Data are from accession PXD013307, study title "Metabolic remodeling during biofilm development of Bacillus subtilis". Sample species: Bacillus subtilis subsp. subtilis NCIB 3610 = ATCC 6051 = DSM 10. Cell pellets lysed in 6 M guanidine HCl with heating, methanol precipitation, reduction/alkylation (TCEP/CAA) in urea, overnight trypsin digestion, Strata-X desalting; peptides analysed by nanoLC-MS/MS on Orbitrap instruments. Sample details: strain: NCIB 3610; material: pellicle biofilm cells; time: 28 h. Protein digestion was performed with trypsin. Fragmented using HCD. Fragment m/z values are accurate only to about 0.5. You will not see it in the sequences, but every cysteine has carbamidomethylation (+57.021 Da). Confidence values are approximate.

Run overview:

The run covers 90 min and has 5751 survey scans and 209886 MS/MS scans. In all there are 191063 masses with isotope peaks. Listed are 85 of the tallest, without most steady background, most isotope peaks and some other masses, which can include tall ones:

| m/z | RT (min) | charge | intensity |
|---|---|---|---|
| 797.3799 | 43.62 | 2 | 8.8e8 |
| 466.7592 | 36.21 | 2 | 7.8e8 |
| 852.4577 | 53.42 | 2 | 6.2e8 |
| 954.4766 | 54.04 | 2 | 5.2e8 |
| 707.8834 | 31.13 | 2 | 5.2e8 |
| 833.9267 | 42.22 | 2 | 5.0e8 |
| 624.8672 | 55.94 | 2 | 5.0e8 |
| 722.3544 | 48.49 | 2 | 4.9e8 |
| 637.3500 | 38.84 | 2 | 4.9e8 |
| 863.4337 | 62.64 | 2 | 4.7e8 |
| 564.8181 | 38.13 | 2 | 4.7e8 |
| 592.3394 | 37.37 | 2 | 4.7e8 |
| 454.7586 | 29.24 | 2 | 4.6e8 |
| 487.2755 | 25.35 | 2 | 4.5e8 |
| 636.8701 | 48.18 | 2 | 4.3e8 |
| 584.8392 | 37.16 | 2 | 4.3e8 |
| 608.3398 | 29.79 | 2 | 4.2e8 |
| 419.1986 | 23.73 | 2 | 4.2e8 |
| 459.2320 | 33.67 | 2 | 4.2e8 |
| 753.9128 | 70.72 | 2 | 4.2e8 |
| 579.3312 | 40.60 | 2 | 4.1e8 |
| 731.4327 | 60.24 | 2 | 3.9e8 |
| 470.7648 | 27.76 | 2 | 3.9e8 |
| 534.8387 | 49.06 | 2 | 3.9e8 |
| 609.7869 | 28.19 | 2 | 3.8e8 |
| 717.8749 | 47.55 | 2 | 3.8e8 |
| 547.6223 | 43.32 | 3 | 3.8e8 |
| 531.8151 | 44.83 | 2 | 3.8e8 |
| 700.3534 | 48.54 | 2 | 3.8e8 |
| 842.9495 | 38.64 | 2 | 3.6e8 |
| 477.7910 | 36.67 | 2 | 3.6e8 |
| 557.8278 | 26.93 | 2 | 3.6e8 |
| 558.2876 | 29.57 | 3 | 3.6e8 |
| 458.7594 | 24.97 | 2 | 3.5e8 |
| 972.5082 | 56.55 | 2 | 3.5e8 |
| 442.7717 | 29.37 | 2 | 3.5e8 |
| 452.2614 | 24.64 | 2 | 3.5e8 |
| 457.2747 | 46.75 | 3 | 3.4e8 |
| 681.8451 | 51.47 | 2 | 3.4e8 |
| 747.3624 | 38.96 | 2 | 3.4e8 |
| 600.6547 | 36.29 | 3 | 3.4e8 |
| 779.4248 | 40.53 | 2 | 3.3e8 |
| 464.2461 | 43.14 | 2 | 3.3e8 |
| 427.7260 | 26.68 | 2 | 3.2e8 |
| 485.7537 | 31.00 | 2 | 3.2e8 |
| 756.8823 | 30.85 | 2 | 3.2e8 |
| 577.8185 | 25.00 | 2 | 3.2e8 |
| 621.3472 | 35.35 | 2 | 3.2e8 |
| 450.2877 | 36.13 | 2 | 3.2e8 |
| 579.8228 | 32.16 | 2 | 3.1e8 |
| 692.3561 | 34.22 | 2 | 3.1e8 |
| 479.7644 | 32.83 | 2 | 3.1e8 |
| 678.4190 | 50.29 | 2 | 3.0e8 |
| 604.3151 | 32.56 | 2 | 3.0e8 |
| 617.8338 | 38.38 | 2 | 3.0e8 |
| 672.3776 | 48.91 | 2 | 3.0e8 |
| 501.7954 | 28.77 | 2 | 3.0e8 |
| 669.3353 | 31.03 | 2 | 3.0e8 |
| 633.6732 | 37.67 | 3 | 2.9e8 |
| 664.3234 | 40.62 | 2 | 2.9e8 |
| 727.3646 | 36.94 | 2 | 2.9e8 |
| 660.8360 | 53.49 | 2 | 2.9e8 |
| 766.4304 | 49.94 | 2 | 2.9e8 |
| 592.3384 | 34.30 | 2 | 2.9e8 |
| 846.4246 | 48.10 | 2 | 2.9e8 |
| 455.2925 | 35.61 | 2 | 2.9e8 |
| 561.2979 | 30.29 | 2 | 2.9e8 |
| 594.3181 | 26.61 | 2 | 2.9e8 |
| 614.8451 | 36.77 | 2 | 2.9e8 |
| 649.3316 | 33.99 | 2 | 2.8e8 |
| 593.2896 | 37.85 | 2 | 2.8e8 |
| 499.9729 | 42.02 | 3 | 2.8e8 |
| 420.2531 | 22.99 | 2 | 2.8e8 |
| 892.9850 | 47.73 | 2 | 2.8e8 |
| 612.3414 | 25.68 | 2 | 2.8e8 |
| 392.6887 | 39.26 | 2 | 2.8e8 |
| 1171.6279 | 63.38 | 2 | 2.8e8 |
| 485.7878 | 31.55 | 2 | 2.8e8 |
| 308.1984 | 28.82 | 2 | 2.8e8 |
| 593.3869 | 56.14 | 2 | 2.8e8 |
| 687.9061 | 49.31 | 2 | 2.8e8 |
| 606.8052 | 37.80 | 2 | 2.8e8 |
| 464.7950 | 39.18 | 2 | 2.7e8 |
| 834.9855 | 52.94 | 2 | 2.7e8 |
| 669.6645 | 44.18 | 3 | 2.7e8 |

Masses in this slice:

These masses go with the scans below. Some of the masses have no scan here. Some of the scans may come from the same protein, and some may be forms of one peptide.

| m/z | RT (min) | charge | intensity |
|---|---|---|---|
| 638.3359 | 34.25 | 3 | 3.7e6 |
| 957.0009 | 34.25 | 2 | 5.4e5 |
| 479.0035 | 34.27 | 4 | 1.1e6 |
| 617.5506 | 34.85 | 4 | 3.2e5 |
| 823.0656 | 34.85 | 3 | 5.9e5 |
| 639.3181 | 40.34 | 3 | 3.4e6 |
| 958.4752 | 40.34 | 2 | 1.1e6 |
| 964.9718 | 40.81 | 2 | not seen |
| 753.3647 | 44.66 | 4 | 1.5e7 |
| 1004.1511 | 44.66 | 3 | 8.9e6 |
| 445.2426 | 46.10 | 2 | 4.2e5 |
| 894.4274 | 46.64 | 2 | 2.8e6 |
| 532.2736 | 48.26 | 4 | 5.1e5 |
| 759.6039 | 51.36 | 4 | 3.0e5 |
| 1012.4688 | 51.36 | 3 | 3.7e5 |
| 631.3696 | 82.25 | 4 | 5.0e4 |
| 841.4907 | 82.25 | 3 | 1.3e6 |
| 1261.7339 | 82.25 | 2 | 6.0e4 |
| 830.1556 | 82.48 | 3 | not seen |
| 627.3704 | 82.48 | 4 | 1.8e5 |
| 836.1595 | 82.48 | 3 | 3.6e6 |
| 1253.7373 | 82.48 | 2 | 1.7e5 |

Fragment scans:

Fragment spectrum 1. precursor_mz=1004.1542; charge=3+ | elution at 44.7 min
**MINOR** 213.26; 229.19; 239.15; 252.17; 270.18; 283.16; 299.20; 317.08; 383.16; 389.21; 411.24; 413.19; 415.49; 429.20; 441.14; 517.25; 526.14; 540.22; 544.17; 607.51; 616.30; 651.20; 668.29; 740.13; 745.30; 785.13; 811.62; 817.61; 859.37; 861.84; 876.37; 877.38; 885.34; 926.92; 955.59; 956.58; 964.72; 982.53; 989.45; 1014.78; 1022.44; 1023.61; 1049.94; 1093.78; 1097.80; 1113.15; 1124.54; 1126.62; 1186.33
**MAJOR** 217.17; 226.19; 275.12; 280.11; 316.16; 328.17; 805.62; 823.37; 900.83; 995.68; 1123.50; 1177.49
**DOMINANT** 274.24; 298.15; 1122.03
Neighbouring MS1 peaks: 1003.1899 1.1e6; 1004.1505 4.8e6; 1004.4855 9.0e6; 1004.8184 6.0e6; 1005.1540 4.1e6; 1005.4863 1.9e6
Top candidate: ESVLDPQGSAVQHALHSMTYNEVQDVR
Probability: 99%
Fragment ions: 217.17 [b2], 274.24 [y2], 298.15 [b3-H2O], 316.16 [b3], 389.21 [y3], 411.24 [b4-H2O], 429.20 [b4], 517.25 [y4], 526.14 [b5-H2O], 544.17 [b5], 616.30 [y5], 745.30 [y6], 823.37 [y22+++], 859.37 [y7], 900.83 [y15++], 964.72 [y16++], 1022.44 [y8], 1023.61 [y8 13C], 1049.94 [y18++], 1122.03 [y20++], 1123.50 [y9], 1124.54 [y9 13C]

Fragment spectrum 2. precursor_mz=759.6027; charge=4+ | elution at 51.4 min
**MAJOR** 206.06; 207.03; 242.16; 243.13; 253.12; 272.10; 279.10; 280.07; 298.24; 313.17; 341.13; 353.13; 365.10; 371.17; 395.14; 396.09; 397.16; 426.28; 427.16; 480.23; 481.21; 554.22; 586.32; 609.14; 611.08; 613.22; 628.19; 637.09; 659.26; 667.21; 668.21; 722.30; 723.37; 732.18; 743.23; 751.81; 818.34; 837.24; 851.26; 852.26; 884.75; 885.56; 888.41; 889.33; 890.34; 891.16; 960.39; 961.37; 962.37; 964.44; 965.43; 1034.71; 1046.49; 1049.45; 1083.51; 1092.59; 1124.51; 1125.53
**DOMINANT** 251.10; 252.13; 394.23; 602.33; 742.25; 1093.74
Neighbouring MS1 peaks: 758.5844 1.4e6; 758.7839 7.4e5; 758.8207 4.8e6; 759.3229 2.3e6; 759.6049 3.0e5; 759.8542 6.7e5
Top candidate: RFSYIEETAKEEGVELADMSLEDMDK
Probability: 90%
Fragment ions: 554.22 [b4], 613.22 [b10++], 628.19 [b16+++], 637.09 [y5], 667.21 [b5], 837.24 [y7], 1034.71 [b18++], 1083.51 [y9]

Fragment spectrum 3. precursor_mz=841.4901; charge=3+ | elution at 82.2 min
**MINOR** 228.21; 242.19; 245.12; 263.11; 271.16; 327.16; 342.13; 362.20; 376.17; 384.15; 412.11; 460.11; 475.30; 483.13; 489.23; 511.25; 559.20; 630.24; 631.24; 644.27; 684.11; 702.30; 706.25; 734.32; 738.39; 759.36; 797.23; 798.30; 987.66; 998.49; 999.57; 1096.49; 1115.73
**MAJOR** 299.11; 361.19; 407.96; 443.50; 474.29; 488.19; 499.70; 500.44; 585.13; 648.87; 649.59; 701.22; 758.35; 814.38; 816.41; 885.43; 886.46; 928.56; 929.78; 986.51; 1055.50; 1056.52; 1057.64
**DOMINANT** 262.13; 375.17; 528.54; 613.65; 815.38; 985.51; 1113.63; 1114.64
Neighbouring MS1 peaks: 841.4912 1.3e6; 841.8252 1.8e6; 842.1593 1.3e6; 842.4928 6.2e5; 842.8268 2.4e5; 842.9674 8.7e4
Top candidate: M(ox)NLIAAAIAIGLGALGAGIGNGLIVSR
Probability: 99%
Fragment ions: 262.13 [y2], 361.19 [y3], 362.20 [y3 13C], 375.17 [b3], 376.17 [b3 13C], 460.11 [a4], 474.29 [y4], 475.30 [y4 13C], 488.19 [b4], 489.23 [b4 13C], 559.20 [b5], 613.65 [b13++ or y13++], 630.24 [b6], 644.27 [y6], 648.87 [b14++], 649.59 [y14++], 701.22 [b7], 702.30 [b7 13C], 734.32 [y16++ or b16++], 758.35 [y7], 759.36 [y7 13C], 798.30 [b18++ or y8-NH3], 814.38 [b8], 815.38 [y8], 816.41 [y8 13C], 885.43 [b9], 886.46 [b9 13C], 928.56 [y9], 985.51 [y10], 986.51 [y10 13C], 998.49 [b10], 999.57 [b10 13C], 1055.50 [b11], 1056.52 [y11], 1057.64 [y11 13C], 1096.49 [y12-NH3], 1113.63 [y12], 1114.64 [y12 13C]

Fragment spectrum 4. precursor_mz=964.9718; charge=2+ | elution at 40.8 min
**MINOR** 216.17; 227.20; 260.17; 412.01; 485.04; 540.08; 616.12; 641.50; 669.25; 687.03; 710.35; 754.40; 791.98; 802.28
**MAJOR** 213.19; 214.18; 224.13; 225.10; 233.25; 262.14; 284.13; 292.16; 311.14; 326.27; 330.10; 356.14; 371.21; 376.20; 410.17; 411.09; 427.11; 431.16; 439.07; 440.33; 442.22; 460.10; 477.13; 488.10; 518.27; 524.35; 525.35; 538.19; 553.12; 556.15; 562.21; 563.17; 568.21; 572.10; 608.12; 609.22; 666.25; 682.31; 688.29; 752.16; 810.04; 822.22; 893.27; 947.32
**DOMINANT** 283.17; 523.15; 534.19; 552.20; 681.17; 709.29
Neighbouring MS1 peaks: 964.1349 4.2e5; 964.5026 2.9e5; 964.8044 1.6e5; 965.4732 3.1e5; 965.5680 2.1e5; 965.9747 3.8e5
Top candidate: FYKIEPEEALTMTNDK
Probability: 99%
Fragment ions: 262.14 [y2], 283.17 [a2], 311.14 [b2], 376.20 [y3], 411.09 [a3], 439.07 [b3], 460.10 [y4-NH3], 477.13 [y4], 534.19 [b4-H2O], 552.20 [b4], 553.12 [b4 13C], 608.12 [y5], 609.22 [y5 13C], 681.17 [b5], 682.31 [b5 13C], 709.29 [y6], 710.35 [y6 13C], 810.04 [y14++], 822.22 [y7], 893.27 [y8]

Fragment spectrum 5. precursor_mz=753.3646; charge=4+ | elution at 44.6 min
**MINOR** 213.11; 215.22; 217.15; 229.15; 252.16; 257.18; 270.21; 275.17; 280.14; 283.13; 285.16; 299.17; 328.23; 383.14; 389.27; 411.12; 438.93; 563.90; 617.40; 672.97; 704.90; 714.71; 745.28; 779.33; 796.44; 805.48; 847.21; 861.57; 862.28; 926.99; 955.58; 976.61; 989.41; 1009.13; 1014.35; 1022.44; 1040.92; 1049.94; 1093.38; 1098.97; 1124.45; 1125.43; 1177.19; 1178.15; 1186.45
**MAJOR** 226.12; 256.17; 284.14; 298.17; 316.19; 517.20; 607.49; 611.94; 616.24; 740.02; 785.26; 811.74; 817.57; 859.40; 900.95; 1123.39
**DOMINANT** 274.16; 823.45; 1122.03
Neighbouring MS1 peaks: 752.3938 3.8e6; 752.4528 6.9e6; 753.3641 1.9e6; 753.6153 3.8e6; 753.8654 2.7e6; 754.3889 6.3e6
Same neutral mass as scan 1, in a different charge state and at about the same time. The peaks in common include scan 1's y4, y5, y6, y7, y8, y9, y18++ and y20++.
Top candidate: ESVLDPQGSAVQHALHSMTYNEVQDVR
Probability: 99%
Fragment ions: 215.22 [b4++], 217.15 [b2], 256.17 [y2-H2O], 274.16 [y2], 298.17 [b3-H2O], 316.19 [b3], 389.27 [y3], 411.12 [b4-H2O], 517.20 [y4], 616.24 [y5], 617.40 [y5 13C], 740.02 [y12++], 745.28 [y6], 796.44 [y13++], 859.40 [y7], 861.57 [y23+++], 1014.35 [y17++], 1022.44 [y8], 1049.94 [y18++], 1093.38 [y19++], 1122.03 [y20++], 1123.39 [y9], 1124.45 [y9 13C]

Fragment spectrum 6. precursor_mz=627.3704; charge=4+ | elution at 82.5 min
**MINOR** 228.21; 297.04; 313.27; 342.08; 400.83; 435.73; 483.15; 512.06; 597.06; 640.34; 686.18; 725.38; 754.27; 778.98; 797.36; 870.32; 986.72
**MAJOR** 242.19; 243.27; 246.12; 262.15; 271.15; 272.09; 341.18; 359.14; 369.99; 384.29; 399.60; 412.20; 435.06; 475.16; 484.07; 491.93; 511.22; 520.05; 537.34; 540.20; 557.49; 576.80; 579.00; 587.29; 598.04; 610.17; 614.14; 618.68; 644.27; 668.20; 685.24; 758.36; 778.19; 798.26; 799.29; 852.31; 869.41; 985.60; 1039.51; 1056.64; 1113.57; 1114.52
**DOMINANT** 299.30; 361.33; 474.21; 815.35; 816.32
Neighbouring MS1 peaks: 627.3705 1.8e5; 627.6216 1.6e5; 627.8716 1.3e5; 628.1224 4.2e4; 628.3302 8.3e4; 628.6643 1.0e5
Against scan 3, this peptide measures about 16.00 Da lighter. The peaks in common include that scan's y3, y4, y6, y7, y8, y10, y11 and y12. Shifted by that mass: scan 3's b3 to 359.14, b7 to 685.24, b9 to 869.41, b11 to 1039.51.
Top candidate: MNLIAAAIAIGLGALGAGIGNGLIVSR
Probability: 99%
Fragment ions: 246.12 [b2], 262.15 [y2], 341.18 [b3-H2O], 359.14 [b3], 361.33 [y3], 474.21 [y4], 475.16 [y4 13C], 557.49 [y12++], 587.29 [y5], 614.14 [b6 or y13++], 644.27 [y6], 668.20 [b7-NH3], 685.24 [b7], 686.18 [b7 13C], 758.36 [y7], 797.36 [y8-H2O], 815.35 [y8], 816.32 [y8 13C], 852.31 [b9-NH3], 869.41 [b9], 870.32 [b9 13C], 985.60 [y10], 986.72 [y10 13C], 1039.51 [b11], 1056.64 [y11], 1113.57 [y12], 1114.52 [y12 13C]

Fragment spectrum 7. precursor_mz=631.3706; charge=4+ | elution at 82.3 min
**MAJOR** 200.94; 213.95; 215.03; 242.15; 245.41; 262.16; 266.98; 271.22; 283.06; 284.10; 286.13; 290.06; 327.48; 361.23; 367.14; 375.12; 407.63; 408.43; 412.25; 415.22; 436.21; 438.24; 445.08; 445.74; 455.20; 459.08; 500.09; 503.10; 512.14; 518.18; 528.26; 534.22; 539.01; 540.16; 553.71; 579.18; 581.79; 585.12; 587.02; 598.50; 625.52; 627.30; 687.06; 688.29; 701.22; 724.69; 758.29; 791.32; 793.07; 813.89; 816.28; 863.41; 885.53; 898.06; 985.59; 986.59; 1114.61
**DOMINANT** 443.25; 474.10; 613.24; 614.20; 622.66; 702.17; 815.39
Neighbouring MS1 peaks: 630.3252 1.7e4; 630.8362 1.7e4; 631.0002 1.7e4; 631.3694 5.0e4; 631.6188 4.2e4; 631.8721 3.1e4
Same neutral mass as scan 3, at another charge and at about the same time. Shared peaks include that scan's b7, b9, y2, y3, y4, y7, y8 and y10.
Top candidate: M(ox)NLIAAAIAIGLGALGAGIGNGLIVSR
Probability: 90%
Fragment ions: 262.16 [y2], 361.23 [y3], 375.12 [b3], 474.10 [y4], 613.24 [b13++], 701.22 [b7], 758.29 [y7], 815.39 [y8], 816.28 [y8 13C], 885.53 [b9], 985.59 [y10]

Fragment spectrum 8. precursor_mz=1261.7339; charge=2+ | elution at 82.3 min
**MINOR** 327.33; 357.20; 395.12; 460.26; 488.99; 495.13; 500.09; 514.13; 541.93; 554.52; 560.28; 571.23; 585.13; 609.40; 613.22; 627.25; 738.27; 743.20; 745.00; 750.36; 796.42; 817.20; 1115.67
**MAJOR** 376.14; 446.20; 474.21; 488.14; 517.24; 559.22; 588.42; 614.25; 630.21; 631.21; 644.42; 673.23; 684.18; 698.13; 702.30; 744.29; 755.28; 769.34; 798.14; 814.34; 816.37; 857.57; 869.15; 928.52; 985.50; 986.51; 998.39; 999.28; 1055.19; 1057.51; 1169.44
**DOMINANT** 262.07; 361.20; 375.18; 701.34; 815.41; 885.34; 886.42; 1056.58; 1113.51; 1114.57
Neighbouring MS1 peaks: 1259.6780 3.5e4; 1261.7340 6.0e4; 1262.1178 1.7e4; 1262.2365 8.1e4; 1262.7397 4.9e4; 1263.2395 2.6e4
The same neutral mass as scan 7, in a different charge state and at about the same time. The peaks in common include that scan's b3, b7, b9, y2, y3, y4, y8 and y10.
Top candidate: M(ox)NLIAAAIAIGLGALGAGIGNGLIVSR
Probability: 99%
Fragment ions: 262.07 [y2], 361.20 [y3], 375.18 [b3], 376.14 [b3 13C], 460.26 [a4], 474.21 [y4], 488.14 [b4], 488.99 [b4 13C], 559.22 [b5], 560.28 [b5 13C], 613.22 [b6-NH3], 630.21 [b6], 631.21 [b6 13C], 644.42 [y6], 673.23 [a7], 684.18 [b7-NH3], 701.34 [b7], 702.30 [b7 13C], 796.42 [b8-H2O], 814.34 [b8], 815.41 [y8], 816.37 [y8 13C], 885.34 [b9], 928.52 [y9], 985.50 [y10], 986.51 [y10 13C], 998.39 [b10], 1056.58 [y11], 1057.51 [y11 13C], 1113.51 [y12], 1114.57 [y12 13C]

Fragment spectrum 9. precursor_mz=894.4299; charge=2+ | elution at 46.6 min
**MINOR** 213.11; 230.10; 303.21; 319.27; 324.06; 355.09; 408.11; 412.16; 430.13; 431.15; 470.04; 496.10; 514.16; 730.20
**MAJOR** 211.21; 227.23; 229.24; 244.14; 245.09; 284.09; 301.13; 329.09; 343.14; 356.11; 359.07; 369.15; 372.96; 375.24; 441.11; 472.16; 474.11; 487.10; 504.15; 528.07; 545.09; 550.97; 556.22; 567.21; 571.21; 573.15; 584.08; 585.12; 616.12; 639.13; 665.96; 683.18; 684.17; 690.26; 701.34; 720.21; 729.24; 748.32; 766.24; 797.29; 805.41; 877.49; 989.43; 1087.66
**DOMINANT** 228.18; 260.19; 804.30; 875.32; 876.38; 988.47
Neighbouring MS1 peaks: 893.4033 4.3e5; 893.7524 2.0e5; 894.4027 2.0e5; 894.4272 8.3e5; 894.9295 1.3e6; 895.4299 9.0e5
Top candidate: VQDENDVLANWEDIK
Probability: 99%
Fragment ions: 211.21 [b2-NH3], 228.18 [b2], 260.19 [y2], 343.14 [b3], 375.24 [y3], 472.16 [b4], 504.15 [y4], 683.18 [b6-H2O], 684.17 [b6-NH3], 690.26 [y5], 701.34 [b6], 804.30 [y6], 805.41 [y6 13C], 875.32 [y7], 876.38 [y7 13C], 988.47 [y8], 989.43 [y8 13C], 1087.66 [y9]

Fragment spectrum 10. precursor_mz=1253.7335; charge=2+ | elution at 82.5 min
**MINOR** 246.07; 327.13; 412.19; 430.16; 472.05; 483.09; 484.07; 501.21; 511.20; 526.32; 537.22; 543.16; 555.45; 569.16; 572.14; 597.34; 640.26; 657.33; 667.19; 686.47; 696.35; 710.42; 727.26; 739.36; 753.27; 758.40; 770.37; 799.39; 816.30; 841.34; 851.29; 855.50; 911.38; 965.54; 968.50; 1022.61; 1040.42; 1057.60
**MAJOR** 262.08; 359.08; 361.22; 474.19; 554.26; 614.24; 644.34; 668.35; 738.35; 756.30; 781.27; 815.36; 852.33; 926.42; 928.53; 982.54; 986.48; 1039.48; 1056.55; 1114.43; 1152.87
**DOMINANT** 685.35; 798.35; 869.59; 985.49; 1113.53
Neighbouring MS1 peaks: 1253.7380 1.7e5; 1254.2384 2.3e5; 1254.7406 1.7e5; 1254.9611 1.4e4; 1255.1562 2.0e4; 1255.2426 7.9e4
The same neutral mass as scan 6, in a different charge state and at about the same time. The peaks in common include scan 6's y3, y4, y6, y7, y8, y10, y11 and y12.
Top candidate: MNLIAAAIAIGLGALGAGIGNGLIVSR
Probability: 99%
Fragment ions: 246.07 [b2], 262.08 [y2], 359.08 [b3], 361.22 [y3], 472.05 [b4], 474.19 [y4], 543.16 [b5], 597.34 [b6-NH3], 614.24 [b6], 640.26 [y14-H2O++], 644.34 [y6], 657.33 [a7], 668.35 [b7-NH3], 685.35 [b7], 686.47 [b7 13C], 758.40 [y7], 770.37 [a8], 781.27 [b8-NH3], 798.35 [b8], 799.39 [b8 13C], 815.36 [y8], 816.30 [y8 13C], 841.34 [a9], 852.33 [b9-NH3], 855.50 [y19++], 869.59 [b9], 928.53 [y9], 965.54 [b10-NH3], 968.50 [y10-NH3], 982.54 [b10], 985.49 [y10], 986.48 [y10 13C], 1039.48 [b11], 1040.42 [b11 13C], 1056.55 [y11], 1057.60 [y11 13C], 1113.53 [y12], 1114.43 [y12 13C]

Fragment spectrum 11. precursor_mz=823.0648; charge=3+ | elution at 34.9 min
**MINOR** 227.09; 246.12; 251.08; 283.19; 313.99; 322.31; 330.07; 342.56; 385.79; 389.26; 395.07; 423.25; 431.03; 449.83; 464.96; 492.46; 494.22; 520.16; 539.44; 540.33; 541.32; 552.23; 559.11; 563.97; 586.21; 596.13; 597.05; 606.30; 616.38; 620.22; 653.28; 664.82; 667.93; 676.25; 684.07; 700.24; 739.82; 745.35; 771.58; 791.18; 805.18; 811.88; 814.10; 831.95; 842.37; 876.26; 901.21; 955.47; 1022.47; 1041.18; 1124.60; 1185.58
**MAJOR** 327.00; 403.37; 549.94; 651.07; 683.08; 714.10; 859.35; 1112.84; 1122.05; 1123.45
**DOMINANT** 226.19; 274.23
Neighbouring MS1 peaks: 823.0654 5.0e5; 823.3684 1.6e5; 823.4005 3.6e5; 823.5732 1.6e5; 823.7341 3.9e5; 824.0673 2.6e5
Compared with scan 5, this peptide measures about 543.26 Da lighter. The peaks in common include scan 5's y2, y3, y5, y6, y7, y8, y9 and y12++.
Top candidate: PQGSAVQHALHSMTYNEVQDVR
Probability: 99%
Fragment ions: 226.19 [b2], 274.23 [y2], 283.19 [b3], 389.26 [y3], 403.37 [b8++], 423.25 [b5-H2O], 563.97 [b11++], 616.38 [y5], 700.24 [y18+++], 739.82 [y12++], 745.35 [y6], 805.18 [b15++ or b8], 831.95 [y14++], 842.37 [y7-NH3], 859.35 [y7], 876.26 [b9], 1022.47 [y8], 1123.45 [y9], 1124.60 [y9 13C], 1185.58 [y21++]

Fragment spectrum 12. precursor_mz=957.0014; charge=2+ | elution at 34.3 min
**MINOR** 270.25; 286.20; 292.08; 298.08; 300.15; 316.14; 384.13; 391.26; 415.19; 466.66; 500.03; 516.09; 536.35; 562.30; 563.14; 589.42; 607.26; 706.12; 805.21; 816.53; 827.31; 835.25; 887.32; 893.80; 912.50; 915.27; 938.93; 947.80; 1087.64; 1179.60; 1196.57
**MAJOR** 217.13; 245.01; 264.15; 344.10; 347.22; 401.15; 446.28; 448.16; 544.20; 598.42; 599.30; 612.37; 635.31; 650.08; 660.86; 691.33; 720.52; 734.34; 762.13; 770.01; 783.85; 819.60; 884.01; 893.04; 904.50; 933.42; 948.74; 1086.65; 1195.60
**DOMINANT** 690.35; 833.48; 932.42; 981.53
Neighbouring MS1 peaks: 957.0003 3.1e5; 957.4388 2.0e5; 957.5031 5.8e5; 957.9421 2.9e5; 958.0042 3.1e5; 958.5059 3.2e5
Top candidate: REDVVYAVPGHPFVAEK
Probability: 99%
Fragment ions: 286.20 [b2], 347.22 [y3], 384.13 [b3-NH3], 401.15 [b3], 446.28 [y4], 599.30 [b5], 612.37 [b11++], 660.86 [b12++], 690.35 [y6], 691.33 [y6 13C], 734.34 [a6 or b13++], 783.85 [b14++], 819.60 [b15++], 827.31 [y7], 833.48 [b7], 932.42 [b8], 933.42 [b8 13C], 981.53 [y9], 1086.65 [b10], 1087.64 [b10 13C]

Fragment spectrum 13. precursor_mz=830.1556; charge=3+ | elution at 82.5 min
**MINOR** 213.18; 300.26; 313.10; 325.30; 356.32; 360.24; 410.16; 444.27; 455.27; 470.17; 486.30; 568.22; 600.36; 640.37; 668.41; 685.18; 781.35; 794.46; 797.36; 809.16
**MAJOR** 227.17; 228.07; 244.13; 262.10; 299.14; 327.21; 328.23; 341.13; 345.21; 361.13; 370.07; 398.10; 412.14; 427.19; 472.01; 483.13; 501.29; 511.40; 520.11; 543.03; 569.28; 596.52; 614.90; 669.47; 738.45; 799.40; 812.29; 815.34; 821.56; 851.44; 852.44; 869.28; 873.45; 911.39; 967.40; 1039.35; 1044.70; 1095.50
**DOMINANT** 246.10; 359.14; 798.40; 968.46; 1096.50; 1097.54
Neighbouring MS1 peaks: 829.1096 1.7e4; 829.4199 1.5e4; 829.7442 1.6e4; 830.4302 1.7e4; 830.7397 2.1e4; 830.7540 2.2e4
Top candidate: no peptide assigned

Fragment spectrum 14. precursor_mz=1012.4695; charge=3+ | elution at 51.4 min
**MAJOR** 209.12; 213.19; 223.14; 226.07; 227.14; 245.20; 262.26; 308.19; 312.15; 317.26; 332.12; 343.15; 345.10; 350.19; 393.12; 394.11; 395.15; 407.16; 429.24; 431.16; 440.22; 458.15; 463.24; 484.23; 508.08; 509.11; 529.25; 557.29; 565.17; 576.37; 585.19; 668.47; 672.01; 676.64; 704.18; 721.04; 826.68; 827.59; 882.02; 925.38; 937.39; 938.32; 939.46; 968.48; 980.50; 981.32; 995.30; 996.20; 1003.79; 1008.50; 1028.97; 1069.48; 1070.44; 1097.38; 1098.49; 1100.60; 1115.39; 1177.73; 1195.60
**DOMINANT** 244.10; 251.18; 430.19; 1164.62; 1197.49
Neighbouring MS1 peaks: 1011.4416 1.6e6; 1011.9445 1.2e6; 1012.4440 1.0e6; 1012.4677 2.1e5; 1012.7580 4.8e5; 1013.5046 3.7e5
Top candidate: RFSYIEETAKEEGVELADMSLEDMDK
Probability: 60%
Fragment ions: 262.26 [y2], 393.12 [y3], 463.24 [b7++], 508.08 [y4], 882.02 [b23+++], 925.38 [b7], 968.48 [y8], 1008.50 [b8-H2O], 1069.48 [a9], 1097.38 [b9]

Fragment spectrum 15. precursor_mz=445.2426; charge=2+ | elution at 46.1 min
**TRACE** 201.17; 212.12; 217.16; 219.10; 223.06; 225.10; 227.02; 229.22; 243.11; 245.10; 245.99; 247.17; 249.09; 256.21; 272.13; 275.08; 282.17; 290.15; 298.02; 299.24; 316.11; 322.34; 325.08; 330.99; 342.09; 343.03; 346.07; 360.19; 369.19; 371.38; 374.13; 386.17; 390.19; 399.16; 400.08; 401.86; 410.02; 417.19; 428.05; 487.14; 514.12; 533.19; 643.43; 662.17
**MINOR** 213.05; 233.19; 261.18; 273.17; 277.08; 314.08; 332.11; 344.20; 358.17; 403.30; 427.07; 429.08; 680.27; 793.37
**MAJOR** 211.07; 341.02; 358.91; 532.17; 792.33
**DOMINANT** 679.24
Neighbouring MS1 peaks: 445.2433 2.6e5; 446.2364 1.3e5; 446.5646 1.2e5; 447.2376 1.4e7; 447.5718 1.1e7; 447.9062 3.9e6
Top candidate: PLFELDR
Probability: 99%
Fragment ions: 211.07 [b2], 290.15 [y2], 358.17 [b3], 386.17 [y3-NH3], 403.30 [y3], 487.14 [b4], 532.17 [y4], 533.19 [y4 13C], 679.24 [y5], 680.27 [y5 13C], 792.33 [y6], 793.37 [y6 13C]

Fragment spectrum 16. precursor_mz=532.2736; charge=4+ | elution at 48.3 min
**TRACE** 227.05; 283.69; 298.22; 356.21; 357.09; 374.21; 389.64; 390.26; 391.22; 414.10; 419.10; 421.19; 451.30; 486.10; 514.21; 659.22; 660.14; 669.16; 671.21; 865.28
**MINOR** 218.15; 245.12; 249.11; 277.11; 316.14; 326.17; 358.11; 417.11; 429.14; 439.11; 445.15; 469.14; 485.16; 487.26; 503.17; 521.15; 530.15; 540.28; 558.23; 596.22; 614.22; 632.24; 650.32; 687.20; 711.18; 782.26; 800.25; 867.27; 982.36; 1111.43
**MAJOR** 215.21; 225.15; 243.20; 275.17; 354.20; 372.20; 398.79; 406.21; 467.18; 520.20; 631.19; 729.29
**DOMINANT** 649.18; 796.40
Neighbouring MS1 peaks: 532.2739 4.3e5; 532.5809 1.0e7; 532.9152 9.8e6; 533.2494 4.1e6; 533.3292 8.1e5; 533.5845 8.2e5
Top candidate: unknown

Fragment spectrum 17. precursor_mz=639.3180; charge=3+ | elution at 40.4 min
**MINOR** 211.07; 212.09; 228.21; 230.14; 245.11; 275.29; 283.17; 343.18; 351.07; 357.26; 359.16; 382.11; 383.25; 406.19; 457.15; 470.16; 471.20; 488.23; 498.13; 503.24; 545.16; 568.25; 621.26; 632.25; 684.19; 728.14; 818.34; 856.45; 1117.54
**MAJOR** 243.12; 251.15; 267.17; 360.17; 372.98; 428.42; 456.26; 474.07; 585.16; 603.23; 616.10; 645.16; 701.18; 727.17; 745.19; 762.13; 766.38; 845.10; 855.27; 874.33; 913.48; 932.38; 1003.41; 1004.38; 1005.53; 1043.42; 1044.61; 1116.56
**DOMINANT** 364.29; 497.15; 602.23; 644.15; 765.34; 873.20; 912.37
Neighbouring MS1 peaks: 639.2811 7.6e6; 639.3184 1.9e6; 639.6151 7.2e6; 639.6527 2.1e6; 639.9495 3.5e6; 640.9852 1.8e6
Compared with scan 9, the neutral mass is about 128.09 Da heavier. Shared peaks include that scan's b2, b3 and b6. Moved by the same mass: scan 9's y3 to 503.24 (y4 here), y4 to 632.25 (y5 here), y5 to 818.34 (y6 here), y6 to 932.38 (y7 here), y7 to 1003.41 (y8 here).
Top candidate: VQDENDVLANWEDIKK
Probability: 90%
Fragment ions: 211.07 [b2-NH3], 228.21 [b2], 275.29 [y2], 343.18 [b3], 372.98 [y9+++], 503.24 [y4], 568.25 [b5-H2O], 632.25 [y5], 684.19 [b6-NH3], 701.18 [b6], 818.34 [y6], 845.10 [y14++], 932.38 [y7], 1003.41 [y8], 1116.56 [y9], 1117.54 [y9 13C]

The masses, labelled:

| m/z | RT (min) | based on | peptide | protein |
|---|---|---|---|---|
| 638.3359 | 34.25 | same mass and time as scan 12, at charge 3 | REDVVYAVPGHPFVAEK | yabN |
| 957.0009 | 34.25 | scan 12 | REDVVYAVPGHPFVAEK | yabN |
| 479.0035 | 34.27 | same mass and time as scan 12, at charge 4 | REDVVYAVPGHPFVAEK | yabN |
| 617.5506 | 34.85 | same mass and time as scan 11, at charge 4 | PQGSAVQHALHSMTYNEVQDVR | purS |
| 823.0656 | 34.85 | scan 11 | PQGSAVQHALHSMTYNEVQDVR | purS |
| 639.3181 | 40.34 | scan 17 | VQDENDVLANWEDIKK | yabN |
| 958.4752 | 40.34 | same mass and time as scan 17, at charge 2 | VQDENDVLANWEDIKK | yabN |
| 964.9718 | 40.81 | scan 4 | FYKIEPEEALTMTNDK | yabN |
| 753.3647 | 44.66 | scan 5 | ESVLDPQGSAVQHALHSMTYNEVQDVR | purS |
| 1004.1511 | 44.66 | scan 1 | ESVLDPQGSAVQHALHSMTYNEVQDVR | purS |
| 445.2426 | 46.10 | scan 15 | PLFELDR | yabN |
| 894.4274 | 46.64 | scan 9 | VQDENDVLANWEDIK | yabN |
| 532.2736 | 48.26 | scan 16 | unknown | - |
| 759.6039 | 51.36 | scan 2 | RFSYIEETAKEEGVELADMSLEDMDK | yabN |
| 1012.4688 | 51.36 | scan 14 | RFSYIEETAKEEGVELADMSLEDMDK (uncertain) | yabN, if the peptide is right |
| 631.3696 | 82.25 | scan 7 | M(ox)NLIAAAIAIGLGALGAGIGNGLIVSR | atpE |
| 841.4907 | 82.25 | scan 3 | M(ox)NLIAAAIAIGLGALGAGIGNGLIVSR | atpE |
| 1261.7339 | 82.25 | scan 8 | M(ox)NLIAAAIAIGLGALGAGIGNGLIVSR | atpE |
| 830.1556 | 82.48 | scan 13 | unknown | - |
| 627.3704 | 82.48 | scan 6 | MNLIAAAIAIGLGALGAGIGNGLIVSR | atpE |
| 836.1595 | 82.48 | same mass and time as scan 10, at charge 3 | MNLIAAAIAIGLGALGAGIGNGLIVSR | atpE |
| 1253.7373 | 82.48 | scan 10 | MNLIAAAIAIGLGALGAGIGNGLIVSR | atpE |

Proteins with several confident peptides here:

- Scans 1, 5 and 11: 2 peptides of Phosphoribosylformylglycinamidine synthase subunit PurS (purS, P12049). These scans cover residues 12-38 of its 84 residues.
- Scans 2, 4, 9, 12, 15 and 17: 6 peptides of Uncharacterized protein YabN (yabN, P37556). These scans cover residues 82-98, 202-208, 333-348, 433-448 and 452-477 of its 489 residues. Scan 14 may belong here too.